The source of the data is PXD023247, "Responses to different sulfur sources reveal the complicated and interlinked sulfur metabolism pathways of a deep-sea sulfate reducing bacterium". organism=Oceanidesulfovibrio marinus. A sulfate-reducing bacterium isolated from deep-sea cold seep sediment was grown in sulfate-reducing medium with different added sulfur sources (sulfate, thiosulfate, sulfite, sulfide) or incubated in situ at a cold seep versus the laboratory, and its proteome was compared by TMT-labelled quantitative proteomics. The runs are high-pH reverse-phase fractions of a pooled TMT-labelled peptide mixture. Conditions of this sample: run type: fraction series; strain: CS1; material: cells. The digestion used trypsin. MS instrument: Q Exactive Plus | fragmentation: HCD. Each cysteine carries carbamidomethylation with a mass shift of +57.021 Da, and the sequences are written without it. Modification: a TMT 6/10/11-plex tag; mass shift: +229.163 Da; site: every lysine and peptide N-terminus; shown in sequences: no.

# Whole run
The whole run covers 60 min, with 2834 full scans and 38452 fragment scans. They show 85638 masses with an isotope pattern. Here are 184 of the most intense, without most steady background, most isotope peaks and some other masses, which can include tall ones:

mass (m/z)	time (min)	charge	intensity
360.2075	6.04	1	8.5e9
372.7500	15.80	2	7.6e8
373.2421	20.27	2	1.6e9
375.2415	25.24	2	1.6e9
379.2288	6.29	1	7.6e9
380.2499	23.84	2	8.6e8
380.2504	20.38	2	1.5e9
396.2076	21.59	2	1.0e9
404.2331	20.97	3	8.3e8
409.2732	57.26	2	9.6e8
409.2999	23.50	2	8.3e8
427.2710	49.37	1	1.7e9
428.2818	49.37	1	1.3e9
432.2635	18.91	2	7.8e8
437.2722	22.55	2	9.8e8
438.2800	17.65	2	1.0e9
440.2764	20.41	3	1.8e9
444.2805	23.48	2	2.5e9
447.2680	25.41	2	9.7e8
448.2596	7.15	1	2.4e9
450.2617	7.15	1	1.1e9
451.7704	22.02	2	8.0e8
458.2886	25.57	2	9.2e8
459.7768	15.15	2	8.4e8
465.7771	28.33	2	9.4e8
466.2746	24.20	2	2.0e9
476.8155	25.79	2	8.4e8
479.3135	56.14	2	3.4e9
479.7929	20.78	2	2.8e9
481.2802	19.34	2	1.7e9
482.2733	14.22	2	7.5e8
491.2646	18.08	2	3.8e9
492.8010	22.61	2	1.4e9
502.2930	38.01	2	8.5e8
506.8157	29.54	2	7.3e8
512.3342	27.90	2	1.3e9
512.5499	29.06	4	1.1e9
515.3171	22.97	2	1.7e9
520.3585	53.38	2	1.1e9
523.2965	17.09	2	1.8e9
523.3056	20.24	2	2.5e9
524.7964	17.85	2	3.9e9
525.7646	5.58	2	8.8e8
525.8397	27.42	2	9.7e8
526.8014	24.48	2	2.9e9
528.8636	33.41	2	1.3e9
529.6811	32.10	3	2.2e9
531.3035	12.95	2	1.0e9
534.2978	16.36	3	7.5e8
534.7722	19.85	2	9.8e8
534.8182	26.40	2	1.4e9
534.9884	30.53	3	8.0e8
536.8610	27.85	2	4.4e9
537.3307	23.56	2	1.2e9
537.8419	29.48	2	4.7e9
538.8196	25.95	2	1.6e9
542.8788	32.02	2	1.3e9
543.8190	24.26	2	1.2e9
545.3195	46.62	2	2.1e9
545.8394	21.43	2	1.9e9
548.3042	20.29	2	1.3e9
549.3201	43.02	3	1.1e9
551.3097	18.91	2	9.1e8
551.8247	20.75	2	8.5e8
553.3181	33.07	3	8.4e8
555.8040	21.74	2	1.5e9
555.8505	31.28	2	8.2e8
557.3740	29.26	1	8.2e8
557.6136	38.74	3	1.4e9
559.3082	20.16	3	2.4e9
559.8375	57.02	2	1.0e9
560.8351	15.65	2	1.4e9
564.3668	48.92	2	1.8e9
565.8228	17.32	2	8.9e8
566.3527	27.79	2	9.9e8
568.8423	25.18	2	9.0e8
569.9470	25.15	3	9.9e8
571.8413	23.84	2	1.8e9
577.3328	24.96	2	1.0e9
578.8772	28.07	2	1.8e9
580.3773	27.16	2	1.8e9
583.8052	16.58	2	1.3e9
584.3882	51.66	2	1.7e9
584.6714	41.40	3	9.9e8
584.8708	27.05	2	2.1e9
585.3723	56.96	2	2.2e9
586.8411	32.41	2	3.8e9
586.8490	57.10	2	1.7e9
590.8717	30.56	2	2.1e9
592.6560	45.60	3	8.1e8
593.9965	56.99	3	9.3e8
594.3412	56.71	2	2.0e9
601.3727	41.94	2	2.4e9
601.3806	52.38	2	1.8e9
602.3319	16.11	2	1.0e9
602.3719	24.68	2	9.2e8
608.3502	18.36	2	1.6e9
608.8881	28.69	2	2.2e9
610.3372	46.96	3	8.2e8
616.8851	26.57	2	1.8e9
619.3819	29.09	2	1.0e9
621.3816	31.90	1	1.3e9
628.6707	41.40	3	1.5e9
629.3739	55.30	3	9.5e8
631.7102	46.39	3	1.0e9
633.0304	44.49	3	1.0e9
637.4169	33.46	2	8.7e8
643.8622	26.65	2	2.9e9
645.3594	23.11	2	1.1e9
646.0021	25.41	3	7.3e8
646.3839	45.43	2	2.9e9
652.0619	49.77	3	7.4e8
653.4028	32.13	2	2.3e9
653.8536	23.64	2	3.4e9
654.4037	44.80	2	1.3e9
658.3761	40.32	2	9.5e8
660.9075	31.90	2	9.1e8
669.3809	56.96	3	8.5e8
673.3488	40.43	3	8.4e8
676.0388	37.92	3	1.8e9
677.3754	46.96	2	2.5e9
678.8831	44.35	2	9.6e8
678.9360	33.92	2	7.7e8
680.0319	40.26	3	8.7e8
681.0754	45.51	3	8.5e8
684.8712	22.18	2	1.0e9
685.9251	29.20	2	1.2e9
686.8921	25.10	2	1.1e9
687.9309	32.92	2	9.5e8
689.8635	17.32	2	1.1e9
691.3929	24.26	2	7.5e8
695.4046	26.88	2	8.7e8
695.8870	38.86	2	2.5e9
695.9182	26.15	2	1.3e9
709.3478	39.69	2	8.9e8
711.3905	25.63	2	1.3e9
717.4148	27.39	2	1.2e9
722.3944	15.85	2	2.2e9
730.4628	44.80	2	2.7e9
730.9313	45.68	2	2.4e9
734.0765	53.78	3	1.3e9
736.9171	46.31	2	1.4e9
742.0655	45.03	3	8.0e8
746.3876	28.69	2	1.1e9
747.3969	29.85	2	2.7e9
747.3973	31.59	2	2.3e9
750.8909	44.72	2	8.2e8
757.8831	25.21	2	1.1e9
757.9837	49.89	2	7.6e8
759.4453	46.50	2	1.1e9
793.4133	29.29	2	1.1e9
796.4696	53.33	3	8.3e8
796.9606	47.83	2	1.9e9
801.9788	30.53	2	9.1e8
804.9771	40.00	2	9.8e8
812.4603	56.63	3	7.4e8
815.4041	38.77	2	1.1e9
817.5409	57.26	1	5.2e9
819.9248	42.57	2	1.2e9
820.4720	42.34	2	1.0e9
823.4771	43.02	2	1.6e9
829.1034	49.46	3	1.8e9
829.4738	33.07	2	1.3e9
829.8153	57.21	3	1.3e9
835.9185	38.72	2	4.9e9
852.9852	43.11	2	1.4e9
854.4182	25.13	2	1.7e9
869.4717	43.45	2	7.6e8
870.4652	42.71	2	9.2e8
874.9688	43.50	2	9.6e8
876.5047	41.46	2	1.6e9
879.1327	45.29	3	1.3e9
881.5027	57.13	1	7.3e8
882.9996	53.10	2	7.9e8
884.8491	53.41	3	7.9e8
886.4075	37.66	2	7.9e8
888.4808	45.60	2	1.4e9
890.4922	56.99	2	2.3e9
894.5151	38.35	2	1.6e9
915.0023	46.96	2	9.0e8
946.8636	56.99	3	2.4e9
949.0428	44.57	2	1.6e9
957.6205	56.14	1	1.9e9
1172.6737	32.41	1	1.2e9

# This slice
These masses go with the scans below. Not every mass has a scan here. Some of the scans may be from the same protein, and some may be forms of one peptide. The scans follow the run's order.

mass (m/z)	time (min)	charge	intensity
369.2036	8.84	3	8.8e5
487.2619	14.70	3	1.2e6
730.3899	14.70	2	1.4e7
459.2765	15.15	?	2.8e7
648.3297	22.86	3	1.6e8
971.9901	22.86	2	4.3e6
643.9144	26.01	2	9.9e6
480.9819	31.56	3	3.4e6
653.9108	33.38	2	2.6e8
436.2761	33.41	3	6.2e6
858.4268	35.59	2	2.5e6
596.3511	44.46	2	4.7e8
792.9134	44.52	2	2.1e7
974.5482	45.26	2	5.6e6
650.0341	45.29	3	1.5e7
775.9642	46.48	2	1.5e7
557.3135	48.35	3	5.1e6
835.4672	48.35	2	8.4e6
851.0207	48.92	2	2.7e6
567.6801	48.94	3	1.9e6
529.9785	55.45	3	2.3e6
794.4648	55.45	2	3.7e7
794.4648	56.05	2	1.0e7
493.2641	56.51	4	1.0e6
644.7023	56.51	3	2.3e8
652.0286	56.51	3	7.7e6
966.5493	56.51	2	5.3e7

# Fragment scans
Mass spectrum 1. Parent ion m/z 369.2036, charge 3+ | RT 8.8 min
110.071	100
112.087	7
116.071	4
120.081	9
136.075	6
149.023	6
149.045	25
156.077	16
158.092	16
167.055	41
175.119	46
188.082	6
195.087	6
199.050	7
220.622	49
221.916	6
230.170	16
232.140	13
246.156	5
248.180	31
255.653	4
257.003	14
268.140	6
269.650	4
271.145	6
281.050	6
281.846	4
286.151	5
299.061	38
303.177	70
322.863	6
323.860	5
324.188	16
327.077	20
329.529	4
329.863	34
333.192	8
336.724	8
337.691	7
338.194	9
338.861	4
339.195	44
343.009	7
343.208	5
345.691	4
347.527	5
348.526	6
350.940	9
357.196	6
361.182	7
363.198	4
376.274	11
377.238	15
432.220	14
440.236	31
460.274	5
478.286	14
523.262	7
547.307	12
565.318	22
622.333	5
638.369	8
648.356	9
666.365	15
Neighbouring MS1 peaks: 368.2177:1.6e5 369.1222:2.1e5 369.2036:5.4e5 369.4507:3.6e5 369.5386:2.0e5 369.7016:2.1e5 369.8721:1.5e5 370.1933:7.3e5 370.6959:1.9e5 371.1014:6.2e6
Ranking:
1. FTSTHGAR (prob. 99%)
Labelled peaks:
imm H 110.071
imm R-NH3 112.087
imm F 120.081
y1-NH3 158.092
y1 175.119
int. HG 195.087
y4++ 220.622
tag ion 230.170
y2 246.156
y5++ 271.145
y3-NH3 286.151
y3 303.177
prec-H2O+++ 363.198
b1 377.238
y4 440.236
b2-H2O 460.274
b2 478.286
b3-H2O 547.307
b3 565.318
a4 638.369
b4-H2O 648.356
b4 666.365

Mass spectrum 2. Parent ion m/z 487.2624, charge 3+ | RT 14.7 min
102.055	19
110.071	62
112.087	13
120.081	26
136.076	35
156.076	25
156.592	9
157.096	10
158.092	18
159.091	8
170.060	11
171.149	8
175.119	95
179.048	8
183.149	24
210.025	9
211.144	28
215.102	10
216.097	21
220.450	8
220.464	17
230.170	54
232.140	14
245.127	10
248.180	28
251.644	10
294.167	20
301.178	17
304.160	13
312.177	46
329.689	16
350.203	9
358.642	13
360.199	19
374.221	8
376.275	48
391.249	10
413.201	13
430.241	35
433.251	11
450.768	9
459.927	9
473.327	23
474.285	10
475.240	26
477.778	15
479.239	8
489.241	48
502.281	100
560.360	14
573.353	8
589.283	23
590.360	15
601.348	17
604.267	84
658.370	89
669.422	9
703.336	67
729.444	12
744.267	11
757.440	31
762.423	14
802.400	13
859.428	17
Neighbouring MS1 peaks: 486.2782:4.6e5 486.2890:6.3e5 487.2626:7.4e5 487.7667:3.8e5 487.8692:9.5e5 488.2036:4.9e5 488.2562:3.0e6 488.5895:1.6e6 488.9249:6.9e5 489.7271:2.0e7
Ranking:
1. SGQVGVVDEQGR (prob. 99%)
Labelled peaks:
imm E 102.055
imm R-NH3 112.087
int. VG 157.096
y1-NH3 158.092
y1 175.119
int. VD 215.102
tag ion 230.170
y2 232.140
y4++ 245.127
y3 360.199
b2 374.221
a3 474.285
y4 489.241
b3 502.281
a4 573.353
b4 601.348
y5 604.267
b5 658.370
y6 703.336
a6 729.444
b6 757.440
y7 802.400
y8 859.428

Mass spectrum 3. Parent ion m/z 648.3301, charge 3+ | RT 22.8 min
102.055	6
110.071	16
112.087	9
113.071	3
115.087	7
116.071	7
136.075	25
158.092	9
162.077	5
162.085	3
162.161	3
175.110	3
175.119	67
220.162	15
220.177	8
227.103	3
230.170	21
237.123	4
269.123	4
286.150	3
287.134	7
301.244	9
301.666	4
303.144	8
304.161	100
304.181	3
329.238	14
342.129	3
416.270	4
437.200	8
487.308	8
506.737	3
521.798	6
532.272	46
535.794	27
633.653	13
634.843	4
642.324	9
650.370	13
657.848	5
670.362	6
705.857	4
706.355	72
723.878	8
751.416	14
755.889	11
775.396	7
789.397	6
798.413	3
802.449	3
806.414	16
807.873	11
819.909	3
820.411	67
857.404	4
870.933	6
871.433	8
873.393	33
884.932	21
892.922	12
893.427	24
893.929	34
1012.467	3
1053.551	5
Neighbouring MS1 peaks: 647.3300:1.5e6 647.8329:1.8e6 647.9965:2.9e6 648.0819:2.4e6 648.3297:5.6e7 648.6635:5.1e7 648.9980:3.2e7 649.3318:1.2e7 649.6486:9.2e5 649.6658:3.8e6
Ranking:
1. VSAYTYRPEDVEER (prob. 99%)
Labelled peaks:
imm E 102.055
imm R-NH3 112.087
imm Y 136.075
y1-NH3 158.092
y1 175.119
int. PE 227.103
tag ion 230.170
y2-H2O 286.150
y2-NH3 287.134
a1 301.244
y2 304.161
b1 329.238
int. PED 342.129
b2 416.270
y7++ 437.200
b3 487.308
y8-NH3++ 506.737
y4 532.272
b7++ 535.794
prec-H2O+++ 642.324
b4 650.370
b10++ 706.355
b5 751.416
b11++ 755.889
y13++ 807.873
b12++ 820.411
y7 873.393
b13++ 884.932
y8-NH3 1012.467
b7-NH3 1053.551

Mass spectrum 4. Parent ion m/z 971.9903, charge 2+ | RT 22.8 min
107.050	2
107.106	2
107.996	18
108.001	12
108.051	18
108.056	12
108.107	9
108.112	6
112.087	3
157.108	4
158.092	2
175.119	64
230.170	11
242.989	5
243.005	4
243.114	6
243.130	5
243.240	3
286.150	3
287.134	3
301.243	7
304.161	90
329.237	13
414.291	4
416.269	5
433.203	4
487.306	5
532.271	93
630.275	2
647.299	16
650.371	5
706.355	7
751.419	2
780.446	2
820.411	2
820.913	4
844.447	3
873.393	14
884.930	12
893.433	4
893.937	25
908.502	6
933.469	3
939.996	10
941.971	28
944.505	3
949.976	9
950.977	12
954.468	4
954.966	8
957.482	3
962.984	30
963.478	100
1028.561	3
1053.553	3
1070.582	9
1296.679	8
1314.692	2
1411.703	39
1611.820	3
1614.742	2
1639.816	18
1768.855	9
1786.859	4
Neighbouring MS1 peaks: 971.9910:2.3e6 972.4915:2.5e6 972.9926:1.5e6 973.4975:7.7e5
The same neutral mass as scan 3, at another charge and at about the same time. Recurring here: scan 3's b5, b10++, b12++, b13++, y1, y2, y4 and y7.
Ranking:
1. VSAYTYRPEDVEER (prob. 99%)
Labelled peaks:
imm R-NH3 112.087
y1-H2O 157.108
y1-NH3 158.092
y1 175.119
tag ion 230.170
y2-H2O 286.150
y2-NH3 287.134
a1 301.243
y2 304.161
b1 329.237
b2 416.269
y3 433.203
b3 487.306
y4 532.271
y5-NH3 630.275
y5 647.299
b4 650.371
b10++ 706.355
b5 751.419
b12++ 820.411
b12++ 13C 820.913
y7 873.393
b13++ 884.930
prec-H2O++ 962.984
prec-NH3++ 963.478
b7-NH3 1053.553
b7 1070.582
b9 1296.679
b10 1411.703
a12 1611.820
y13 1614.742
b12 1639.816
b13 1768.855

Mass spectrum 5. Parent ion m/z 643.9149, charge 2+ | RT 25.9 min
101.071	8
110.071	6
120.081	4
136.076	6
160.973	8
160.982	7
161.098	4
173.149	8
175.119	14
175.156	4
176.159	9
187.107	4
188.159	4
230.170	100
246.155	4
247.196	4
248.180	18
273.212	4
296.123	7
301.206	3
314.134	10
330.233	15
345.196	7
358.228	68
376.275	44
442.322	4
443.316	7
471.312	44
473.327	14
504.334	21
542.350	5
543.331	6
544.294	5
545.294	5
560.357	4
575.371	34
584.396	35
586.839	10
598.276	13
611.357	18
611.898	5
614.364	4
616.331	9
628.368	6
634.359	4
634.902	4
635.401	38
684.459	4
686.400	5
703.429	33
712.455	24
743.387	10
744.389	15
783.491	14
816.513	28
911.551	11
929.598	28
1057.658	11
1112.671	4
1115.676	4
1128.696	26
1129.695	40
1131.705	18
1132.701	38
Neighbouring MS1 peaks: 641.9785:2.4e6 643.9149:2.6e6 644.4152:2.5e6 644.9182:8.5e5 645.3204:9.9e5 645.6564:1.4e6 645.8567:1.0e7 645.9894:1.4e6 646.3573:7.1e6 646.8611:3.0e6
Ranking:
1. QLLQAQK (prob. 99%)
Labelled peaks:
imm Q 101.071
tag ion 230.170
a1 330.233
b1 358.228
y1 376.275
a2 443.316
b2 471.312
y2 504.334
y3 575.371
b3 584.396
prec-H2O++ 634.902
prec-NH3++ 635.401
a4 684.459
y4-NH3 686.400
y4 703.429
b4 712.455
b5 783.491
y5 816.513
b6 911.551
y6 929.598

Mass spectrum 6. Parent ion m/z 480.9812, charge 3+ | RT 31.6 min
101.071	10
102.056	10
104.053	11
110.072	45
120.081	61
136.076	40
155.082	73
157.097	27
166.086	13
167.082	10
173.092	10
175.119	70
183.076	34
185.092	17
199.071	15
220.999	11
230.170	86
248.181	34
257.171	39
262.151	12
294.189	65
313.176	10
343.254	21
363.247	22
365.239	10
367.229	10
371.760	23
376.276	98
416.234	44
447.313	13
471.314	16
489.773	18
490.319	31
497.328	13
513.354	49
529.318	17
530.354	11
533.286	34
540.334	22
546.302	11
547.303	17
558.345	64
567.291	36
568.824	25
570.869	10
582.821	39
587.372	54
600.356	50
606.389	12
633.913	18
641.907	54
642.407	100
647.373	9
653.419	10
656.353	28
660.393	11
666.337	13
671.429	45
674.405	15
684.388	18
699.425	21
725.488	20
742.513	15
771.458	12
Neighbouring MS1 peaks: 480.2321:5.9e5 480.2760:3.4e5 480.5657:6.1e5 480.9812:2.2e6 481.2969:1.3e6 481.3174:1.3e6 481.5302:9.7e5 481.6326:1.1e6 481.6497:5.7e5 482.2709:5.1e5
Ranking:
1. ADIAVPLKR (prob. 99%)
Labelled peaks:
y1 175.119
tag ion 230.170
y4-NH3++ 363.247
y4++ 371.760
b2 416.234
y7++ 513.354
b3 529.318
y8++ 570.869
b4 600.356
b8++ 633.913
a5 671.429
b5 699.425
y4-NH3 725.488
y4 742.513

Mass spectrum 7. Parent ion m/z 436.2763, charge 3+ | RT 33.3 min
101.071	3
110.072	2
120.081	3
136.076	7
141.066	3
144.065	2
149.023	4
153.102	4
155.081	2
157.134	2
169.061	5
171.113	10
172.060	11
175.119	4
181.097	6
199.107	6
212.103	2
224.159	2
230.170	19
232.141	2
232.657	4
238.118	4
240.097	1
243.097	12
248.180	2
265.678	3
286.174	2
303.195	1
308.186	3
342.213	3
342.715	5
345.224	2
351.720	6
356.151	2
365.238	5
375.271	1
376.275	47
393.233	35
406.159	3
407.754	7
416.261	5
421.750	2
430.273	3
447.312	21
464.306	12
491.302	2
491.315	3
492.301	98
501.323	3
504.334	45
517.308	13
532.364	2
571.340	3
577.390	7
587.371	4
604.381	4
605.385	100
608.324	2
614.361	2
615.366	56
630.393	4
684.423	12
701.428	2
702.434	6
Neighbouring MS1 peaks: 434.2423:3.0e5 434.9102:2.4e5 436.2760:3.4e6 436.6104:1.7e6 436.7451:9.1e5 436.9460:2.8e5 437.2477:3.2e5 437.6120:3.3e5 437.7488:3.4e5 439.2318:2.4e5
Ranking:
1. YVLPTGAK (prob. 99%)
Labelled peaks:
imm Y 136.076
int. PT-CO 171.113
int. PT-H2O 181.097
int. PT 199.107
y2++ 224.159
tag ion 230.170
y4++ 303.195
y5-H2O++ 342.715
y5++ 351.720
a1 365.238
y1 376.275
b1 393.233
prec-H2O+++ 430.273
y2 447.312
a2 464.306
b2 492.301
y3 504.334
a3 577.390
b3-H2O 587.371
b3 605.385
b4-H2O 684.423
b4 702.434

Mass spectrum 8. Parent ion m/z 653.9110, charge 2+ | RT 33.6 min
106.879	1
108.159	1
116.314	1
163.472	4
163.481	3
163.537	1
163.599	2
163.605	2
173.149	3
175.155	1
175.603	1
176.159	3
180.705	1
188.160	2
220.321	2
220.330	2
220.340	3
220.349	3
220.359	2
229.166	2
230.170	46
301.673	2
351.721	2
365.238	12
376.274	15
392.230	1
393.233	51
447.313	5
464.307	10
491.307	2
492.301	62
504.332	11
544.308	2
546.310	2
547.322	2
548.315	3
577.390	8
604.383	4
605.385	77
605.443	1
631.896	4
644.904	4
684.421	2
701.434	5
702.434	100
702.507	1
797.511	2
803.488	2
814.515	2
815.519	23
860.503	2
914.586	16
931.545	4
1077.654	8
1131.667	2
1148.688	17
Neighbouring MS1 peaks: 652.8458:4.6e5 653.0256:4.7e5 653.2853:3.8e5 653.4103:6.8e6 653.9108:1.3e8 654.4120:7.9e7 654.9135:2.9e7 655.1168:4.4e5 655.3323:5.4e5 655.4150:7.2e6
Same neutral mass as scan 7, at another charge and at about the same time. Recurring here: scan 7's b1, b2, b3, b4, y1, y2, y3 and y5++.
Ranking:
1. YVLPTGAK (prob. 99%)
Labelled peaks:
tag ion 230.170
y5++ 351.721
a1 365.238
y1 376.274
b1 393.233
y2 447.313
a2 464.307
b2 492.301
y3 504.332
a3 577.390
b3 605.385
prec-H2O++ 644.904
b4-H2O 684.421
b4 702.434
y6-H2O 797.511
b5 803.488
y6 815.519
b6 860.503
y7 914.586
b7 931.545

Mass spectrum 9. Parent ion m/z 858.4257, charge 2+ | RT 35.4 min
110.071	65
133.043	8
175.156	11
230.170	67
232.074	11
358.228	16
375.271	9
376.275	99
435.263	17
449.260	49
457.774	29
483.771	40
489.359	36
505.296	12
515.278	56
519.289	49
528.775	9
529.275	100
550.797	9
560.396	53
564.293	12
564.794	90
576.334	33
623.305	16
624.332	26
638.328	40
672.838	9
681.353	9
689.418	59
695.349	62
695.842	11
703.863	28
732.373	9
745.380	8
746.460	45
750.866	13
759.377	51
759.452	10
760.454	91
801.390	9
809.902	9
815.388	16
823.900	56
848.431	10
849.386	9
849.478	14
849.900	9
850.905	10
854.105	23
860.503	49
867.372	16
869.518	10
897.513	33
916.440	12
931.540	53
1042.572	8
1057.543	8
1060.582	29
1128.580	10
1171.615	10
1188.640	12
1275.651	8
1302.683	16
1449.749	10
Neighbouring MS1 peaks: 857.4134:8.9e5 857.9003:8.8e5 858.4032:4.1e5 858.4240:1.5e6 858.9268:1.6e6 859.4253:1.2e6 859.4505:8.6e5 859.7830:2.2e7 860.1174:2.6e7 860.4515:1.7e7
Ranking:
1. FMDEN(deam)EACIK (prob. 50%)
Labelled peaks:
imm C(cam) 133.043
tag ion 230.170
y1 376.275
y2 489.359
b3 623.305
prec-NH3++ 849.900
b5 867.372

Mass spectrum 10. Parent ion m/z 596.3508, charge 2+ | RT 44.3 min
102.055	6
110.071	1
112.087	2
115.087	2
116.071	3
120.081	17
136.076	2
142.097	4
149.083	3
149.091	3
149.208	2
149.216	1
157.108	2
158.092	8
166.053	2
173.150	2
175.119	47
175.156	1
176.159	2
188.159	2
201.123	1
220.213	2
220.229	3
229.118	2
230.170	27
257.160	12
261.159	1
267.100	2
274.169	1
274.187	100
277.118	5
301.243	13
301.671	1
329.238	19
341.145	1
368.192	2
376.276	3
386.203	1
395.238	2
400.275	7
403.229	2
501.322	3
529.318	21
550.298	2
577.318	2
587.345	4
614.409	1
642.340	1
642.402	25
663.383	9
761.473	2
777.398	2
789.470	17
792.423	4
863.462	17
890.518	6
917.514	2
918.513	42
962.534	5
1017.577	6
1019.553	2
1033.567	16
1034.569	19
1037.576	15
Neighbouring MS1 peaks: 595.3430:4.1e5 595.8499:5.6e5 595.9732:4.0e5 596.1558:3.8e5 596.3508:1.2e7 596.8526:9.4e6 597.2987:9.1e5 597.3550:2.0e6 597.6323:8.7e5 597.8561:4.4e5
Ranking:
1. VAELFEVR (prob. 99%)
Labelled peaks:
imm E 102.055
imm R-NH3 112.087
imm F 120.081
y1-H2O 157.108
y1-NH3 158.092
y1 175.119
int. EV-CO 201.123
int. EV 229.118
tag ion 230.170
y2-NH3 257.160
int. LF 261.159
y2 274.187
int. FE 277.118
a1 301.243
b1 329.238
y3-NH3 386.203
b2 400.275
y3 403.229
a3 501.322
b3 529.318
y4 550.298
prec-H2O++ 587.345
a4 614.409
b4 642.402
y5 663.383
a5 761.473
b5 789.470
y6 792.423
y7 863.462
a6 890.518
b6 918.513
b7 1017.577

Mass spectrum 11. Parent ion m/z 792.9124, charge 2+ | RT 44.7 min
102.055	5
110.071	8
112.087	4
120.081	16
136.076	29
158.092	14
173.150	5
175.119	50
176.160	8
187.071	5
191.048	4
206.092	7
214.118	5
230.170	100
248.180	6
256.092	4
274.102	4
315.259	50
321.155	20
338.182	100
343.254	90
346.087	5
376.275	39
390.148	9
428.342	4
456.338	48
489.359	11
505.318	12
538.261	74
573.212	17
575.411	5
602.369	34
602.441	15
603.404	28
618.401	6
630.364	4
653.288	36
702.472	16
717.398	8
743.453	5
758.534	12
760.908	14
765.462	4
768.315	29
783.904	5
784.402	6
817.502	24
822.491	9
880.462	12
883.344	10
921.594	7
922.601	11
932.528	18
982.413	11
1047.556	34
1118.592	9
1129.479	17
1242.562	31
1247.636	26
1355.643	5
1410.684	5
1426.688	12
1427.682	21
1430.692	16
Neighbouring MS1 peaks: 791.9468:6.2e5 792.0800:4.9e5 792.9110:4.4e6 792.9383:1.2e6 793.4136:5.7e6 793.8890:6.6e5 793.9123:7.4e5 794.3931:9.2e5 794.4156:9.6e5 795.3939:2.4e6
Ranking:
1. ILFVDDDAEYR (prob. 99%)
Labelled peaks:
imm E 102.055
imm R-NH3 112.087
imm F 120.081
imm Y 136.076
y1-NH3 158.092
y1 175.119
int. DA 187.071
tag ion 230.170
a1 315.259
y2-NH3 321.155
y2 338.182
b1 343.254
int. DDD 346.087
a2 428.342
b2 456.338
y4 538.261
a3 575.411
b3 603.404
y5 653.288
b4 702.472
y6 768.315
prec-H2O++ 783.904
prec-NH3++ 784.402
b5 817.502
y7 883.344
b6 932.528
y8 982.413
b7 1047.556
b8 1118.592
y9 1129.479
y10 1242.562
b9 1247.636

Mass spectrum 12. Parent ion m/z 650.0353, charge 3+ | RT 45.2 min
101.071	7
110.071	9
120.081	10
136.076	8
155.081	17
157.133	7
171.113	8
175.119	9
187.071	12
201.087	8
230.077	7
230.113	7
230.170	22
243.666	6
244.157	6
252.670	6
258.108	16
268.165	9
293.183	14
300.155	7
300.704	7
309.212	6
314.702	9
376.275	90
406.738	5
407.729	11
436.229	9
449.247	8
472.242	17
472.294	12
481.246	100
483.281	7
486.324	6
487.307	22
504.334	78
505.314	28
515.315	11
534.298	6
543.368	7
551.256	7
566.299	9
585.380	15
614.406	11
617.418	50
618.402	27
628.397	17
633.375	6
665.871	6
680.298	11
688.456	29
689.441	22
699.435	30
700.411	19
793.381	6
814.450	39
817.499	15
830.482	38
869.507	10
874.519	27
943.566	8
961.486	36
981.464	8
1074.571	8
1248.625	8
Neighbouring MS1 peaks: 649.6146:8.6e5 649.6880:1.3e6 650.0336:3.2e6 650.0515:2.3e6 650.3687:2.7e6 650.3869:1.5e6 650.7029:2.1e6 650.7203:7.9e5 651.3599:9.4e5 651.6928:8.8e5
Ranking:
1. ELLDNM(ox)LGEALQK (prob. 99%)
Labelled peaks:
imm Q 101.071
int. LG 171.113
int. GE 187.071
int. EA 201.087
int. DN 230.077
tag ion 230.170
y2-NH3++ 244.157
y2++ 252.670
int. GEA 258.108
int. LGE 300.155
y3++ 309.212
y1 376.275
b2 472.294
y2-H2O 486.324
y2-NH3 487.307
y2 504.334
b3 585.380
y3 617.418
y4 688.456
b4 700.411
b5 814.450
y5 817.499
y6 874.519
b6 961.486
b7 1074.571

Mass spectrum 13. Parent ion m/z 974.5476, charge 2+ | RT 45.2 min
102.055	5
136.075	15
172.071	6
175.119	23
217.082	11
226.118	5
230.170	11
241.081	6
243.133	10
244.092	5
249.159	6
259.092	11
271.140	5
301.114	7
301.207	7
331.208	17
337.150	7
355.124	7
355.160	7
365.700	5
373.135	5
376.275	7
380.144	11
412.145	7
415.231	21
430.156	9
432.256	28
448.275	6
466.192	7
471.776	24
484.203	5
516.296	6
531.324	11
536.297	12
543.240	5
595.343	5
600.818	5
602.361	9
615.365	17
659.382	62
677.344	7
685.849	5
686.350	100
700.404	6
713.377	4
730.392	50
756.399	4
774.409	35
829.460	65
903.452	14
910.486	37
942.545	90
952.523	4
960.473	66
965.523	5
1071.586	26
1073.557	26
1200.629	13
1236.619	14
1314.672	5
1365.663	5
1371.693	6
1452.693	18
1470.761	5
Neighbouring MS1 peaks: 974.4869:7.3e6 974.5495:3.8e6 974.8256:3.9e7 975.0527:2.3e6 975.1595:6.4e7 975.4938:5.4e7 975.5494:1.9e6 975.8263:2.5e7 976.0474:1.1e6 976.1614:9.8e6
Ranking:
1. ELLDNM(ox)LGEALQK (prob. 55%)
Labelled peaks:
imm E 102.055
tag ion 230.170
y1 376.275
b4 700.404
y11-NH3++ 730.392
prec-CH4SO++ 942.545
prec-H2O++ 965.523

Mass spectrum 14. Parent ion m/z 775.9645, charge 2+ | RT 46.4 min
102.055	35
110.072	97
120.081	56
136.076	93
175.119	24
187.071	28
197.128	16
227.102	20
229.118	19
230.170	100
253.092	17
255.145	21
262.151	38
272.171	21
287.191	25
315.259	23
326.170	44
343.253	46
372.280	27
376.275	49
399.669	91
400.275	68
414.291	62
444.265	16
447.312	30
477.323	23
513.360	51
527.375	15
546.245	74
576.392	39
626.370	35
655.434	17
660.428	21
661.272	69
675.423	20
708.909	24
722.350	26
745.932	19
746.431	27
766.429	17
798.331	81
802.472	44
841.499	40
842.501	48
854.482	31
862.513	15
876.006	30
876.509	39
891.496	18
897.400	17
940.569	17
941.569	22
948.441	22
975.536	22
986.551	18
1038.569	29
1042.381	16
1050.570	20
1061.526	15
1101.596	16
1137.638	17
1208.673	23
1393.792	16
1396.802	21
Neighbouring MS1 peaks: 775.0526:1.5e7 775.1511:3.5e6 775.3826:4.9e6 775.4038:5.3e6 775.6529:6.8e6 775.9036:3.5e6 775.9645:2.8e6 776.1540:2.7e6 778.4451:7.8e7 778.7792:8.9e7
Ranking:
1. LAVFAEDVTK (prob. 99%)
Labelled peaks:
imm E 102.055
imm F 120.081
tag ion 230.170
a1 315.259
b1 343.253
y1 376.275
b2 414.291
y2 477.323
b3 513.360
y3 576.392
b4 660.428
b6-H2O 842.501
y6 891.496
b7 975.536
y7 1038.569
y8 1137.638
y9 1208.673
Likely co-fragmented peptide: GLPELDGLNRPVLFYGETVHDNCPR (4+, m/z 775.15): y1 175.119, y2 272.171, b2 400.275, y4 546.245, b4 626.370, y5 661.272, y6 798.331, b6 854.482, y7 897.400

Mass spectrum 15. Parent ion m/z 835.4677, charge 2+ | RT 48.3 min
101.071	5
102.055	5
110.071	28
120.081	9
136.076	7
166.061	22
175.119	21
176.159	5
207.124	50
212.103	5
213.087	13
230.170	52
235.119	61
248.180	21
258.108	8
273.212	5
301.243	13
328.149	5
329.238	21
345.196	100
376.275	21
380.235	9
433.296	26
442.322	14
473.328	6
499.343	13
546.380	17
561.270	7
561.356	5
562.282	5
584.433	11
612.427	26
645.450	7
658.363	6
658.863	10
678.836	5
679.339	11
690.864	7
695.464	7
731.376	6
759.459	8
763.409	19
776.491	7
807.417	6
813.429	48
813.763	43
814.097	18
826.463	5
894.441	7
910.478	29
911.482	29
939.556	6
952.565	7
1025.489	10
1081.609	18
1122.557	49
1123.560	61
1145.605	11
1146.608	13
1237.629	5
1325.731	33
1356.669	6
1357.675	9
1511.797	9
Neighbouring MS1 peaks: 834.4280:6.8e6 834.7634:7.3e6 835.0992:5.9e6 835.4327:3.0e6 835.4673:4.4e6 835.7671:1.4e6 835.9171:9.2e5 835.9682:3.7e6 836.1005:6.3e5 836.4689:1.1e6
Ranking:
1. N(deam)SEGLYMVLGK (prob. 99%)
Labelled peaks:
imm E 102.055
imm Y 136.076
tag ion 230.170
b1 345.196
y1 376.275
y5-NH3++ 380.235
y2 433.296
y3 546.380
b3 561.270
y4 645.450
b5 731.376
y5-NH3 759.459
y5 776.491
prec-H2O++ 826.463
b6 894.441
y6 939.556
b9 1237.629
y10 1325.731

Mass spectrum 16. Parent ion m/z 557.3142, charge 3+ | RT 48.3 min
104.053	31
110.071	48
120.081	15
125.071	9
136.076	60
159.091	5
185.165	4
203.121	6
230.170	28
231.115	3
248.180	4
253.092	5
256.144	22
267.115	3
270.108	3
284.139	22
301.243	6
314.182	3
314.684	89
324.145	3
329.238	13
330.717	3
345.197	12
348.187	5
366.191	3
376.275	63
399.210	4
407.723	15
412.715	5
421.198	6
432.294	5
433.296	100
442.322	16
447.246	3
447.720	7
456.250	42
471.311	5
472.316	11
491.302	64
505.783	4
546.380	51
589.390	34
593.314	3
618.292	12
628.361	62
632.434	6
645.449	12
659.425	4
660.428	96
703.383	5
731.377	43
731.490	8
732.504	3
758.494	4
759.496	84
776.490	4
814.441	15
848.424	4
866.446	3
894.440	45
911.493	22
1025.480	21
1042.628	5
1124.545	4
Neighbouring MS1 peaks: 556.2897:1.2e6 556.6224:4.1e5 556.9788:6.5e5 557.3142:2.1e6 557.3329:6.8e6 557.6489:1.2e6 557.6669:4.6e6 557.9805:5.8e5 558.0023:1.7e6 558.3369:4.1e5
Same neutral mass as scan 15, at another charge and at about the same time. Shared peaks include that scan's b1, b5, b6, y1, y2, y3, y4 and y5.
Ranking:
1. N(deam)SEGLYMVLGK (prob. 99%)
Labelled peaks:
imm M 104.053
imm Y 136.076
tag ion 230.170
b1 345.197
y1 376.275
y2 433.296
y3 546.380
b4 618.292
y4 645.449
a5 703.383
b5 731.377
y5 776.490
a6 866.446
b6 894.440
b7 1025.480
b8 1124.545

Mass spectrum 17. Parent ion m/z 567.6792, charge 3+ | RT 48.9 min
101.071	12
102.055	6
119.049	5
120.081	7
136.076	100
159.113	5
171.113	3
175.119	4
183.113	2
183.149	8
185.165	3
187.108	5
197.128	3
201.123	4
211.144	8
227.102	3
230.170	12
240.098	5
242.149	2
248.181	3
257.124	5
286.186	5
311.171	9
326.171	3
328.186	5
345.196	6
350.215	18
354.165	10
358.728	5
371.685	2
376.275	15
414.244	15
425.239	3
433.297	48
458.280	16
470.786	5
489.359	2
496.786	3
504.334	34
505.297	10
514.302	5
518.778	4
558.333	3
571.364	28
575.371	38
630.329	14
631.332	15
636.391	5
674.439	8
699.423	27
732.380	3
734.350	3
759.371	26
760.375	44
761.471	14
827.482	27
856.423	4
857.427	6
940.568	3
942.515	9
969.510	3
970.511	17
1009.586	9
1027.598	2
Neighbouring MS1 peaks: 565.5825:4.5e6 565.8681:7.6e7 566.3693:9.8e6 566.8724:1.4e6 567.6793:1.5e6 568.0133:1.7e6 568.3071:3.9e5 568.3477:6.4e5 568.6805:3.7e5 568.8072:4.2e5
Ranking:
1. DLLQQISVAAGK (prob. 90%)
Labelled peaks:
imm Q 101.071
tag ion 230.170
int. VAA 242.149
b1 345.196
y1 376.275
y2 433.297
b2 458.280
y3 504.334
b3 571.364
y4 575.371
y5 674.439
b4 699.423
y6 761.471
b5 827.482
b6 940.568
b7-H2O 1009.586
b7 1027.598

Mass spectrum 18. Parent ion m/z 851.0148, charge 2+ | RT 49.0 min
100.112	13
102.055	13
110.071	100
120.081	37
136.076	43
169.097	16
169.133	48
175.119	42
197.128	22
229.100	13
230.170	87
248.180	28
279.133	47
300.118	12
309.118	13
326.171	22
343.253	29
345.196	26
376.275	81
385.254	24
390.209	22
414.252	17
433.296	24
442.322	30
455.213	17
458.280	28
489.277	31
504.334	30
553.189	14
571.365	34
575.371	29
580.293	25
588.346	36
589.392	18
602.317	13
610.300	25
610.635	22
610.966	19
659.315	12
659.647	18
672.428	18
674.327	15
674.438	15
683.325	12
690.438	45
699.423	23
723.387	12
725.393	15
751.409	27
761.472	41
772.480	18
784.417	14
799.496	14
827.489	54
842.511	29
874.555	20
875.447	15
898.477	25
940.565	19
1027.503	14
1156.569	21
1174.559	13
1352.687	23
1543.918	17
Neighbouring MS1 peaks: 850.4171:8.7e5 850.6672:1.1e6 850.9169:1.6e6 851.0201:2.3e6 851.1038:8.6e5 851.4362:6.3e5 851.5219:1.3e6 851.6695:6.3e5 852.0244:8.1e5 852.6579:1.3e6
The same neutral mass as scan 17, at another charge and at about the same time. Recurring here: scan 17's b5, b6, y1, y2, y3, y4, y5 and y6.
Ranking:
1. DLLQQISVAAGK (prob. 90%)
Labelled peaks:
tag ion 230.170
b1 345.196
y1 376.275
y2 433.296
b2 458.280
y3 504.334
b3 571.365
y4 575.371
y5 674.438
b4 699.423
y6 761.472
b5 827.489
prec-NH3++ 842.511
y7 874.555
b6 940.565
Likely co-fragmented peptide: LVFTHPFEAGHTM(ox)DM(ox)APVEEFYVVSQR (4+, m/z 850.42): y1 175.119, y3 390.209, b2 442.322, y4 489.277, y5 588.346, b3 589.392, b4 690.438, y6 751.409, y7 898.477, y11 1352.687

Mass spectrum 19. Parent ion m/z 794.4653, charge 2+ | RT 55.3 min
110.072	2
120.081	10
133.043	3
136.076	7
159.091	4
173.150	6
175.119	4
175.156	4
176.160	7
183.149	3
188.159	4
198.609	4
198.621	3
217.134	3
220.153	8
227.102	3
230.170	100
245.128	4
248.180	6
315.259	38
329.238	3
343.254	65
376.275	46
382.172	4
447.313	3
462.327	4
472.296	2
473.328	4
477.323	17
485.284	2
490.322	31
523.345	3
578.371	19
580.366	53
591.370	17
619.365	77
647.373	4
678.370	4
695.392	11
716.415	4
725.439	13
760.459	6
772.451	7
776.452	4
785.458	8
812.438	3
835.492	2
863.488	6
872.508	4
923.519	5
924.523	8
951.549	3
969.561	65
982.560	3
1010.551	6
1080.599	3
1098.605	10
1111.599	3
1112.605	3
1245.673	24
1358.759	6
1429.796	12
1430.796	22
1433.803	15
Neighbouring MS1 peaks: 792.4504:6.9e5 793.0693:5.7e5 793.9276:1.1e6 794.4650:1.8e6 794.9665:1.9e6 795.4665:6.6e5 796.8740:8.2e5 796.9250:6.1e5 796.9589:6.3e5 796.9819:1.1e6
Ranking:
1. IFEPFFTTK (prob. 85%)
2. LFEPFFTTK (prob. 15%)
The I/L forms fit the peaks equally well.
Labelled peaks, taking the likeliest candidate:
imm F 120.081
int. PF-CO 217.134
int. EP 227.102
tag ion 230.170
int. PF 245.128
a1 315.259
b1 343.254
y1 376.275
a2 462.327
y2 477.323
y6++ 485.284
b2 490.322
y3 578.371
a3 591.370
b3 619.365
b4 716.415
y4 725.439
prec-H2O++ 785.458
a5 835.492
b5 863.488
y5 872.508
y6-H2O 951.549
y6 969.561
a6 982.560
b6 1010.551
y7-H2O 1080.599
y7 1098.605
b7 1111.599
b7 13C 1112.605
y8 1245.673

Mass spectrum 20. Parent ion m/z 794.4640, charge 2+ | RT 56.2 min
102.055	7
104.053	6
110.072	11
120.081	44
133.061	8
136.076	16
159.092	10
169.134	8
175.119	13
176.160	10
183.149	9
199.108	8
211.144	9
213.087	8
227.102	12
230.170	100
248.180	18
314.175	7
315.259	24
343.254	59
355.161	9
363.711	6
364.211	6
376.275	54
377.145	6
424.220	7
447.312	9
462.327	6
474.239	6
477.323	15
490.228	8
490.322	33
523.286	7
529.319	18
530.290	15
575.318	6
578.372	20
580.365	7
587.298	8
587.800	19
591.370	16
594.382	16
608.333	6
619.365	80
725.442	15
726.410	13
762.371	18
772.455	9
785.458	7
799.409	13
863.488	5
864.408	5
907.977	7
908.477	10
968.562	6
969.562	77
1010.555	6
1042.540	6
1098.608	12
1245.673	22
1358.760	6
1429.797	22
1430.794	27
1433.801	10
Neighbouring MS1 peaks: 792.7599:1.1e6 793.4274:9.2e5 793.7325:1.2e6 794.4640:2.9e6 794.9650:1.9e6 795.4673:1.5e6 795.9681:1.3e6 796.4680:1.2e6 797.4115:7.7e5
The same precursor as scan 19. Shared peaks include that scan's b6, y1, y2, y3, y4, y6, y7 and y8.
Ranking:
1. IFEPFFTTK (prob. 85%)
2. LFEPFFTTK (prob. 15%)
The I/L forms fit the peaks equally well.
Labelled peaks, taking the likeliest candidate:
imm E 102.055
imm F 120.081
int. EP-CO 199.108
int. EP 227.102
tag ion 230.170
a1 315.259
b1 343.254
y1 376.275
a2 462.327
y2 477.323
b2 490.322
y3 578.372
a3 591.370
b3 619.365
y4 725.442
prec-H2O++ 785.458
b5 863.488
y6 969.562
b6 1010.555
y7 1098.608
y8 1245.673

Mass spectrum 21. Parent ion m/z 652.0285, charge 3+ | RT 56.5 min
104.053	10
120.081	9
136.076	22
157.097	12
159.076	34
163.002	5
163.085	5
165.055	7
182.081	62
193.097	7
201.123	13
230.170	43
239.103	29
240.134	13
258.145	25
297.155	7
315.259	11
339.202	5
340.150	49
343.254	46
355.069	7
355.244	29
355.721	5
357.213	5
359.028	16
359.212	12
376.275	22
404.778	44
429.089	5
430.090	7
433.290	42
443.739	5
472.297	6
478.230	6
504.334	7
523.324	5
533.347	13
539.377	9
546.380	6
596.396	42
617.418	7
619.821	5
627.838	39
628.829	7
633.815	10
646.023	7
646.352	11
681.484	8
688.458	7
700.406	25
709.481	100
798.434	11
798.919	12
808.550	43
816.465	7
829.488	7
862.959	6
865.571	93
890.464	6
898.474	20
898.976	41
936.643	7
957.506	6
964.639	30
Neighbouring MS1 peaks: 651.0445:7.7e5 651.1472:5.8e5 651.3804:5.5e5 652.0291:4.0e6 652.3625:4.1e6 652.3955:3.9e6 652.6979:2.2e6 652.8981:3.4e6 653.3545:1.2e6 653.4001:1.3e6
Ranking:
1. ELLDNMLGEALQK with a sodium ion in place of a proton (+21.982 Da); the site is not settled (prob. 40%)
Labelled peaks:
imm M 104.053
tag ion 230.170
b1 359.212
y1 376.275
b2 472.297
y2 504.334
y3 617.418
y9++ 627.838
prec-H2O+++ 646.023
prec-NH3+++ 646.352
y4 688.458
b4 700.406
y12++ 798.434

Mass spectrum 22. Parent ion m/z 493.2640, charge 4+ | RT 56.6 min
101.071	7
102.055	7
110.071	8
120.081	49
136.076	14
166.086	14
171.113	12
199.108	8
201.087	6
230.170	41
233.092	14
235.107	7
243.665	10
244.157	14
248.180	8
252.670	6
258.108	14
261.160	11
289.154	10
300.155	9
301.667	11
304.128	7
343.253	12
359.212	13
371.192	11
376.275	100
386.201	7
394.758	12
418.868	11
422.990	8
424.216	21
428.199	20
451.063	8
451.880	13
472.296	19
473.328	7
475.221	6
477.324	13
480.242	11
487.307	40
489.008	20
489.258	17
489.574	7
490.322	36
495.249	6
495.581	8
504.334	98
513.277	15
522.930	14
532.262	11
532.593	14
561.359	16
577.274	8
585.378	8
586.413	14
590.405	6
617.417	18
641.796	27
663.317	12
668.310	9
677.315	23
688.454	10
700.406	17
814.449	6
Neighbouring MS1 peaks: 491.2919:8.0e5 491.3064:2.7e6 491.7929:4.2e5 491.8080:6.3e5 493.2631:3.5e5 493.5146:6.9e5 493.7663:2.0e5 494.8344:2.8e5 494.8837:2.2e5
Relative to scan 12, this peptide measures about 21.94 Da heavier. Shared peaks include scan 12's b3, b4, b5, y1, y2, y2++, y3 and y4.
Ranking:
1. ELLDNMLGEALQK, carrying a calcium ion in place of two protons (+37.947 Da) at an undetermined site (prob. 90%)
Labelled peaks:
imm Q 101.071
imm E 102.055
tag ion 230.170
y2-NH3++ 244.157
y2++ 252.670
b1 359.212
y1 376.275
b2 472.296
y2-NH3 487.307
prec-NH3++++ 489.008
prec-NH3++++ 13C 489.258
y2 504.334
y7++ 513.277
b3 585.378
y3 617.417
y4 688.454
b4 700.406
b5 814.449

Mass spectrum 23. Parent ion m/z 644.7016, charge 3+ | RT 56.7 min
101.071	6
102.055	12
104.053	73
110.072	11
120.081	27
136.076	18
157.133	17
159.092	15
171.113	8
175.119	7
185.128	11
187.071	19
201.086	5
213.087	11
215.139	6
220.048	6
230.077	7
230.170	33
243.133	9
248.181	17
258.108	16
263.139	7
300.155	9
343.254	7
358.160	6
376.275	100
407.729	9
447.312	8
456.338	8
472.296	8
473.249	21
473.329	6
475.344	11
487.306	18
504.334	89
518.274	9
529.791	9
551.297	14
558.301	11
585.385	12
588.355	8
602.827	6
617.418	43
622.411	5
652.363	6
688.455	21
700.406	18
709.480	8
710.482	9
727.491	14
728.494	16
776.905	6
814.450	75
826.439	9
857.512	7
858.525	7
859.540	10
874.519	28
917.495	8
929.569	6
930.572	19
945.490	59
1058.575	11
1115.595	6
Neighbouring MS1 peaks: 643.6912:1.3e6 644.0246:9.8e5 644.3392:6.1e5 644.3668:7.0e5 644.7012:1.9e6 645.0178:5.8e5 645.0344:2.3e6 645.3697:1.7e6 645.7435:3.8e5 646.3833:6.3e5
Compared with scan 12, the neutral mass is about 16.00 Da lighter. Recurring here: scan 12's b3, b4, b5, y1, y2, y3, y4 and y6. Shifted by that mass: that scan's b6 to 945.490, b7 to 1058.575.
Ranking:
1. ELLDNMLGEALQK (prob. 98%)
Labelled peaks:
imm Q 101.071
imm E 102.055
imm M 104.053
int. AL-CO 157.133
int. LG 171.113
int. AL 185.128
int. GE 187.071
int. EA 201.086
int. DN 230.077
tag ion 230.170
int. GEA 258.108
int. LGE 300.155
y1 376.275
b2 472.296
y2-NH3 487.306
y2 504.334
b3 585.385
y3 617.418
y4 688.455
b4 700.406
b5 814.450
y6 874.519
a6 917.495
b6 945.490
b7 1058.575
b8 1115.595

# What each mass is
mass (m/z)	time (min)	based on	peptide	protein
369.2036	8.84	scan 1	FTSTHGAR	rpoC
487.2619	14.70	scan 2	SGQVGVVDEQGR	rpoC
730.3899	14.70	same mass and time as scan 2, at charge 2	SGQVGVVDEQGR	rpoC
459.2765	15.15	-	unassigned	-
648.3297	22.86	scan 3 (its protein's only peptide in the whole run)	VSAYTYRPEDVEER	Uncharacterized protein (A0A6P1ZIF1) (rests on one peptide)
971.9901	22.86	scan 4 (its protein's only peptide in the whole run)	VSAYTYRPEDVEER	Uncharacterized protein (A0A6P1ZIF1) (rests on one peptide)
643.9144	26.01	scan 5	QLLQAQK	histidine kinase (A0ABX6NGE1)
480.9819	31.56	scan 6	ADIAVPLKR	Autotransporter secretion outer membrane protein TamA (A0ABX6NHN7)
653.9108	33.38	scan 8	YVLPTGAK	rpoC
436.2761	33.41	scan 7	YVLPTGAK	rpoC
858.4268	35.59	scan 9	FMDEN(deam)EACIK (only a guess)	rpoC, if the peptide is right
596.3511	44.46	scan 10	VAELFEVR	rpoC
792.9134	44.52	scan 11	ILFVDDDAEYR	histidine kinase (A0ABX6NGE1)
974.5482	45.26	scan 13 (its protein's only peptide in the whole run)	ELLDNM(ox)LGEALQK (uncertain)	dksA, if the peptide is right (rests on one peptide)
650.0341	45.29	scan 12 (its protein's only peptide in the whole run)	ELLDNM(ox)LGEALQK	dksA (rests on one peptide)
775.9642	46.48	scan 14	LAVFAEDVTK	histidine kinase (A0ABX6NGE1)
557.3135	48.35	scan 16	N(deam)SEGLYMVLGK	rpoC
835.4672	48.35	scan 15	N(deam)SEGLYMVLGK	rpoC
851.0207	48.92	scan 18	DLLQQISVAAGK	Autotransporter secretion outer membrane protein TamA (A0ABX6NHN7)
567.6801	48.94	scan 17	DLLQQISVAAGK	Autotransporter secretion outer membrane protein TamA (A0ABX6NHN7)
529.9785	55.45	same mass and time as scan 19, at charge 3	IFEPFFTTK	histidine kinase (A0ABX6NGE1)
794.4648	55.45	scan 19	IFEPFFTTK	histidine kinase (A0ABX6NGE1)
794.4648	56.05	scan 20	IFEPFFTTK	histidine kinase (A0ABX6NGE1)
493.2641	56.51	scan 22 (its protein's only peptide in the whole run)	ELLDNMLGEALQK, carrying a calcium ion in place of two protons (+37.947 Da) at an undetermined site	dksA (rests on one peptide)
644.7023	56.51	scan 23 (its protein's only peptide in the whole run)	ELLDNMLGEALQK	dksA (rests on one peptide)
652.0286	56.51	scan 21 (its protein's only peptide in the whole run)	ELLDNMLGEALQK + a sodium ion in place of a proton (+21.982 Da) (site open) (only a guess)	dksA, if the peptide is right (rests on one peptide)
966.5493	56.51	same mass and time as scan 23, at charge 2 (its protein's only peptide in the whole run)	ELLDNMLGEALQK	dksA (rests on one peptide)

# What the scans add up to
- Scans 1, 2, 7, 8, 10, 15 and 16: 5 peptides of DNA-directed RNA polymerase subunit beta' (rpoC, A0A6P1ZI03). These scans cover residues 767-774, 962-984, 989-996 and 1130-1137 of its 1384 residues. Scan 9 may belong here too.
- Scans 5, 11, 14, 19 and 20: 4 peptides of histidine kinase (E8L03_12165, A0ABX6NGE1). These scans cover residues 634-643, 650-656, 840-848 and 914-924 of its 1034 residues.
- Scans 6, 17 and 18: 2 peptides of Autotransporter secretion outer membrane protein TamA (E8L03_14910, A0ABX6NHN7). These scans cover residues 62-73 and 590-598 of its 616 residues.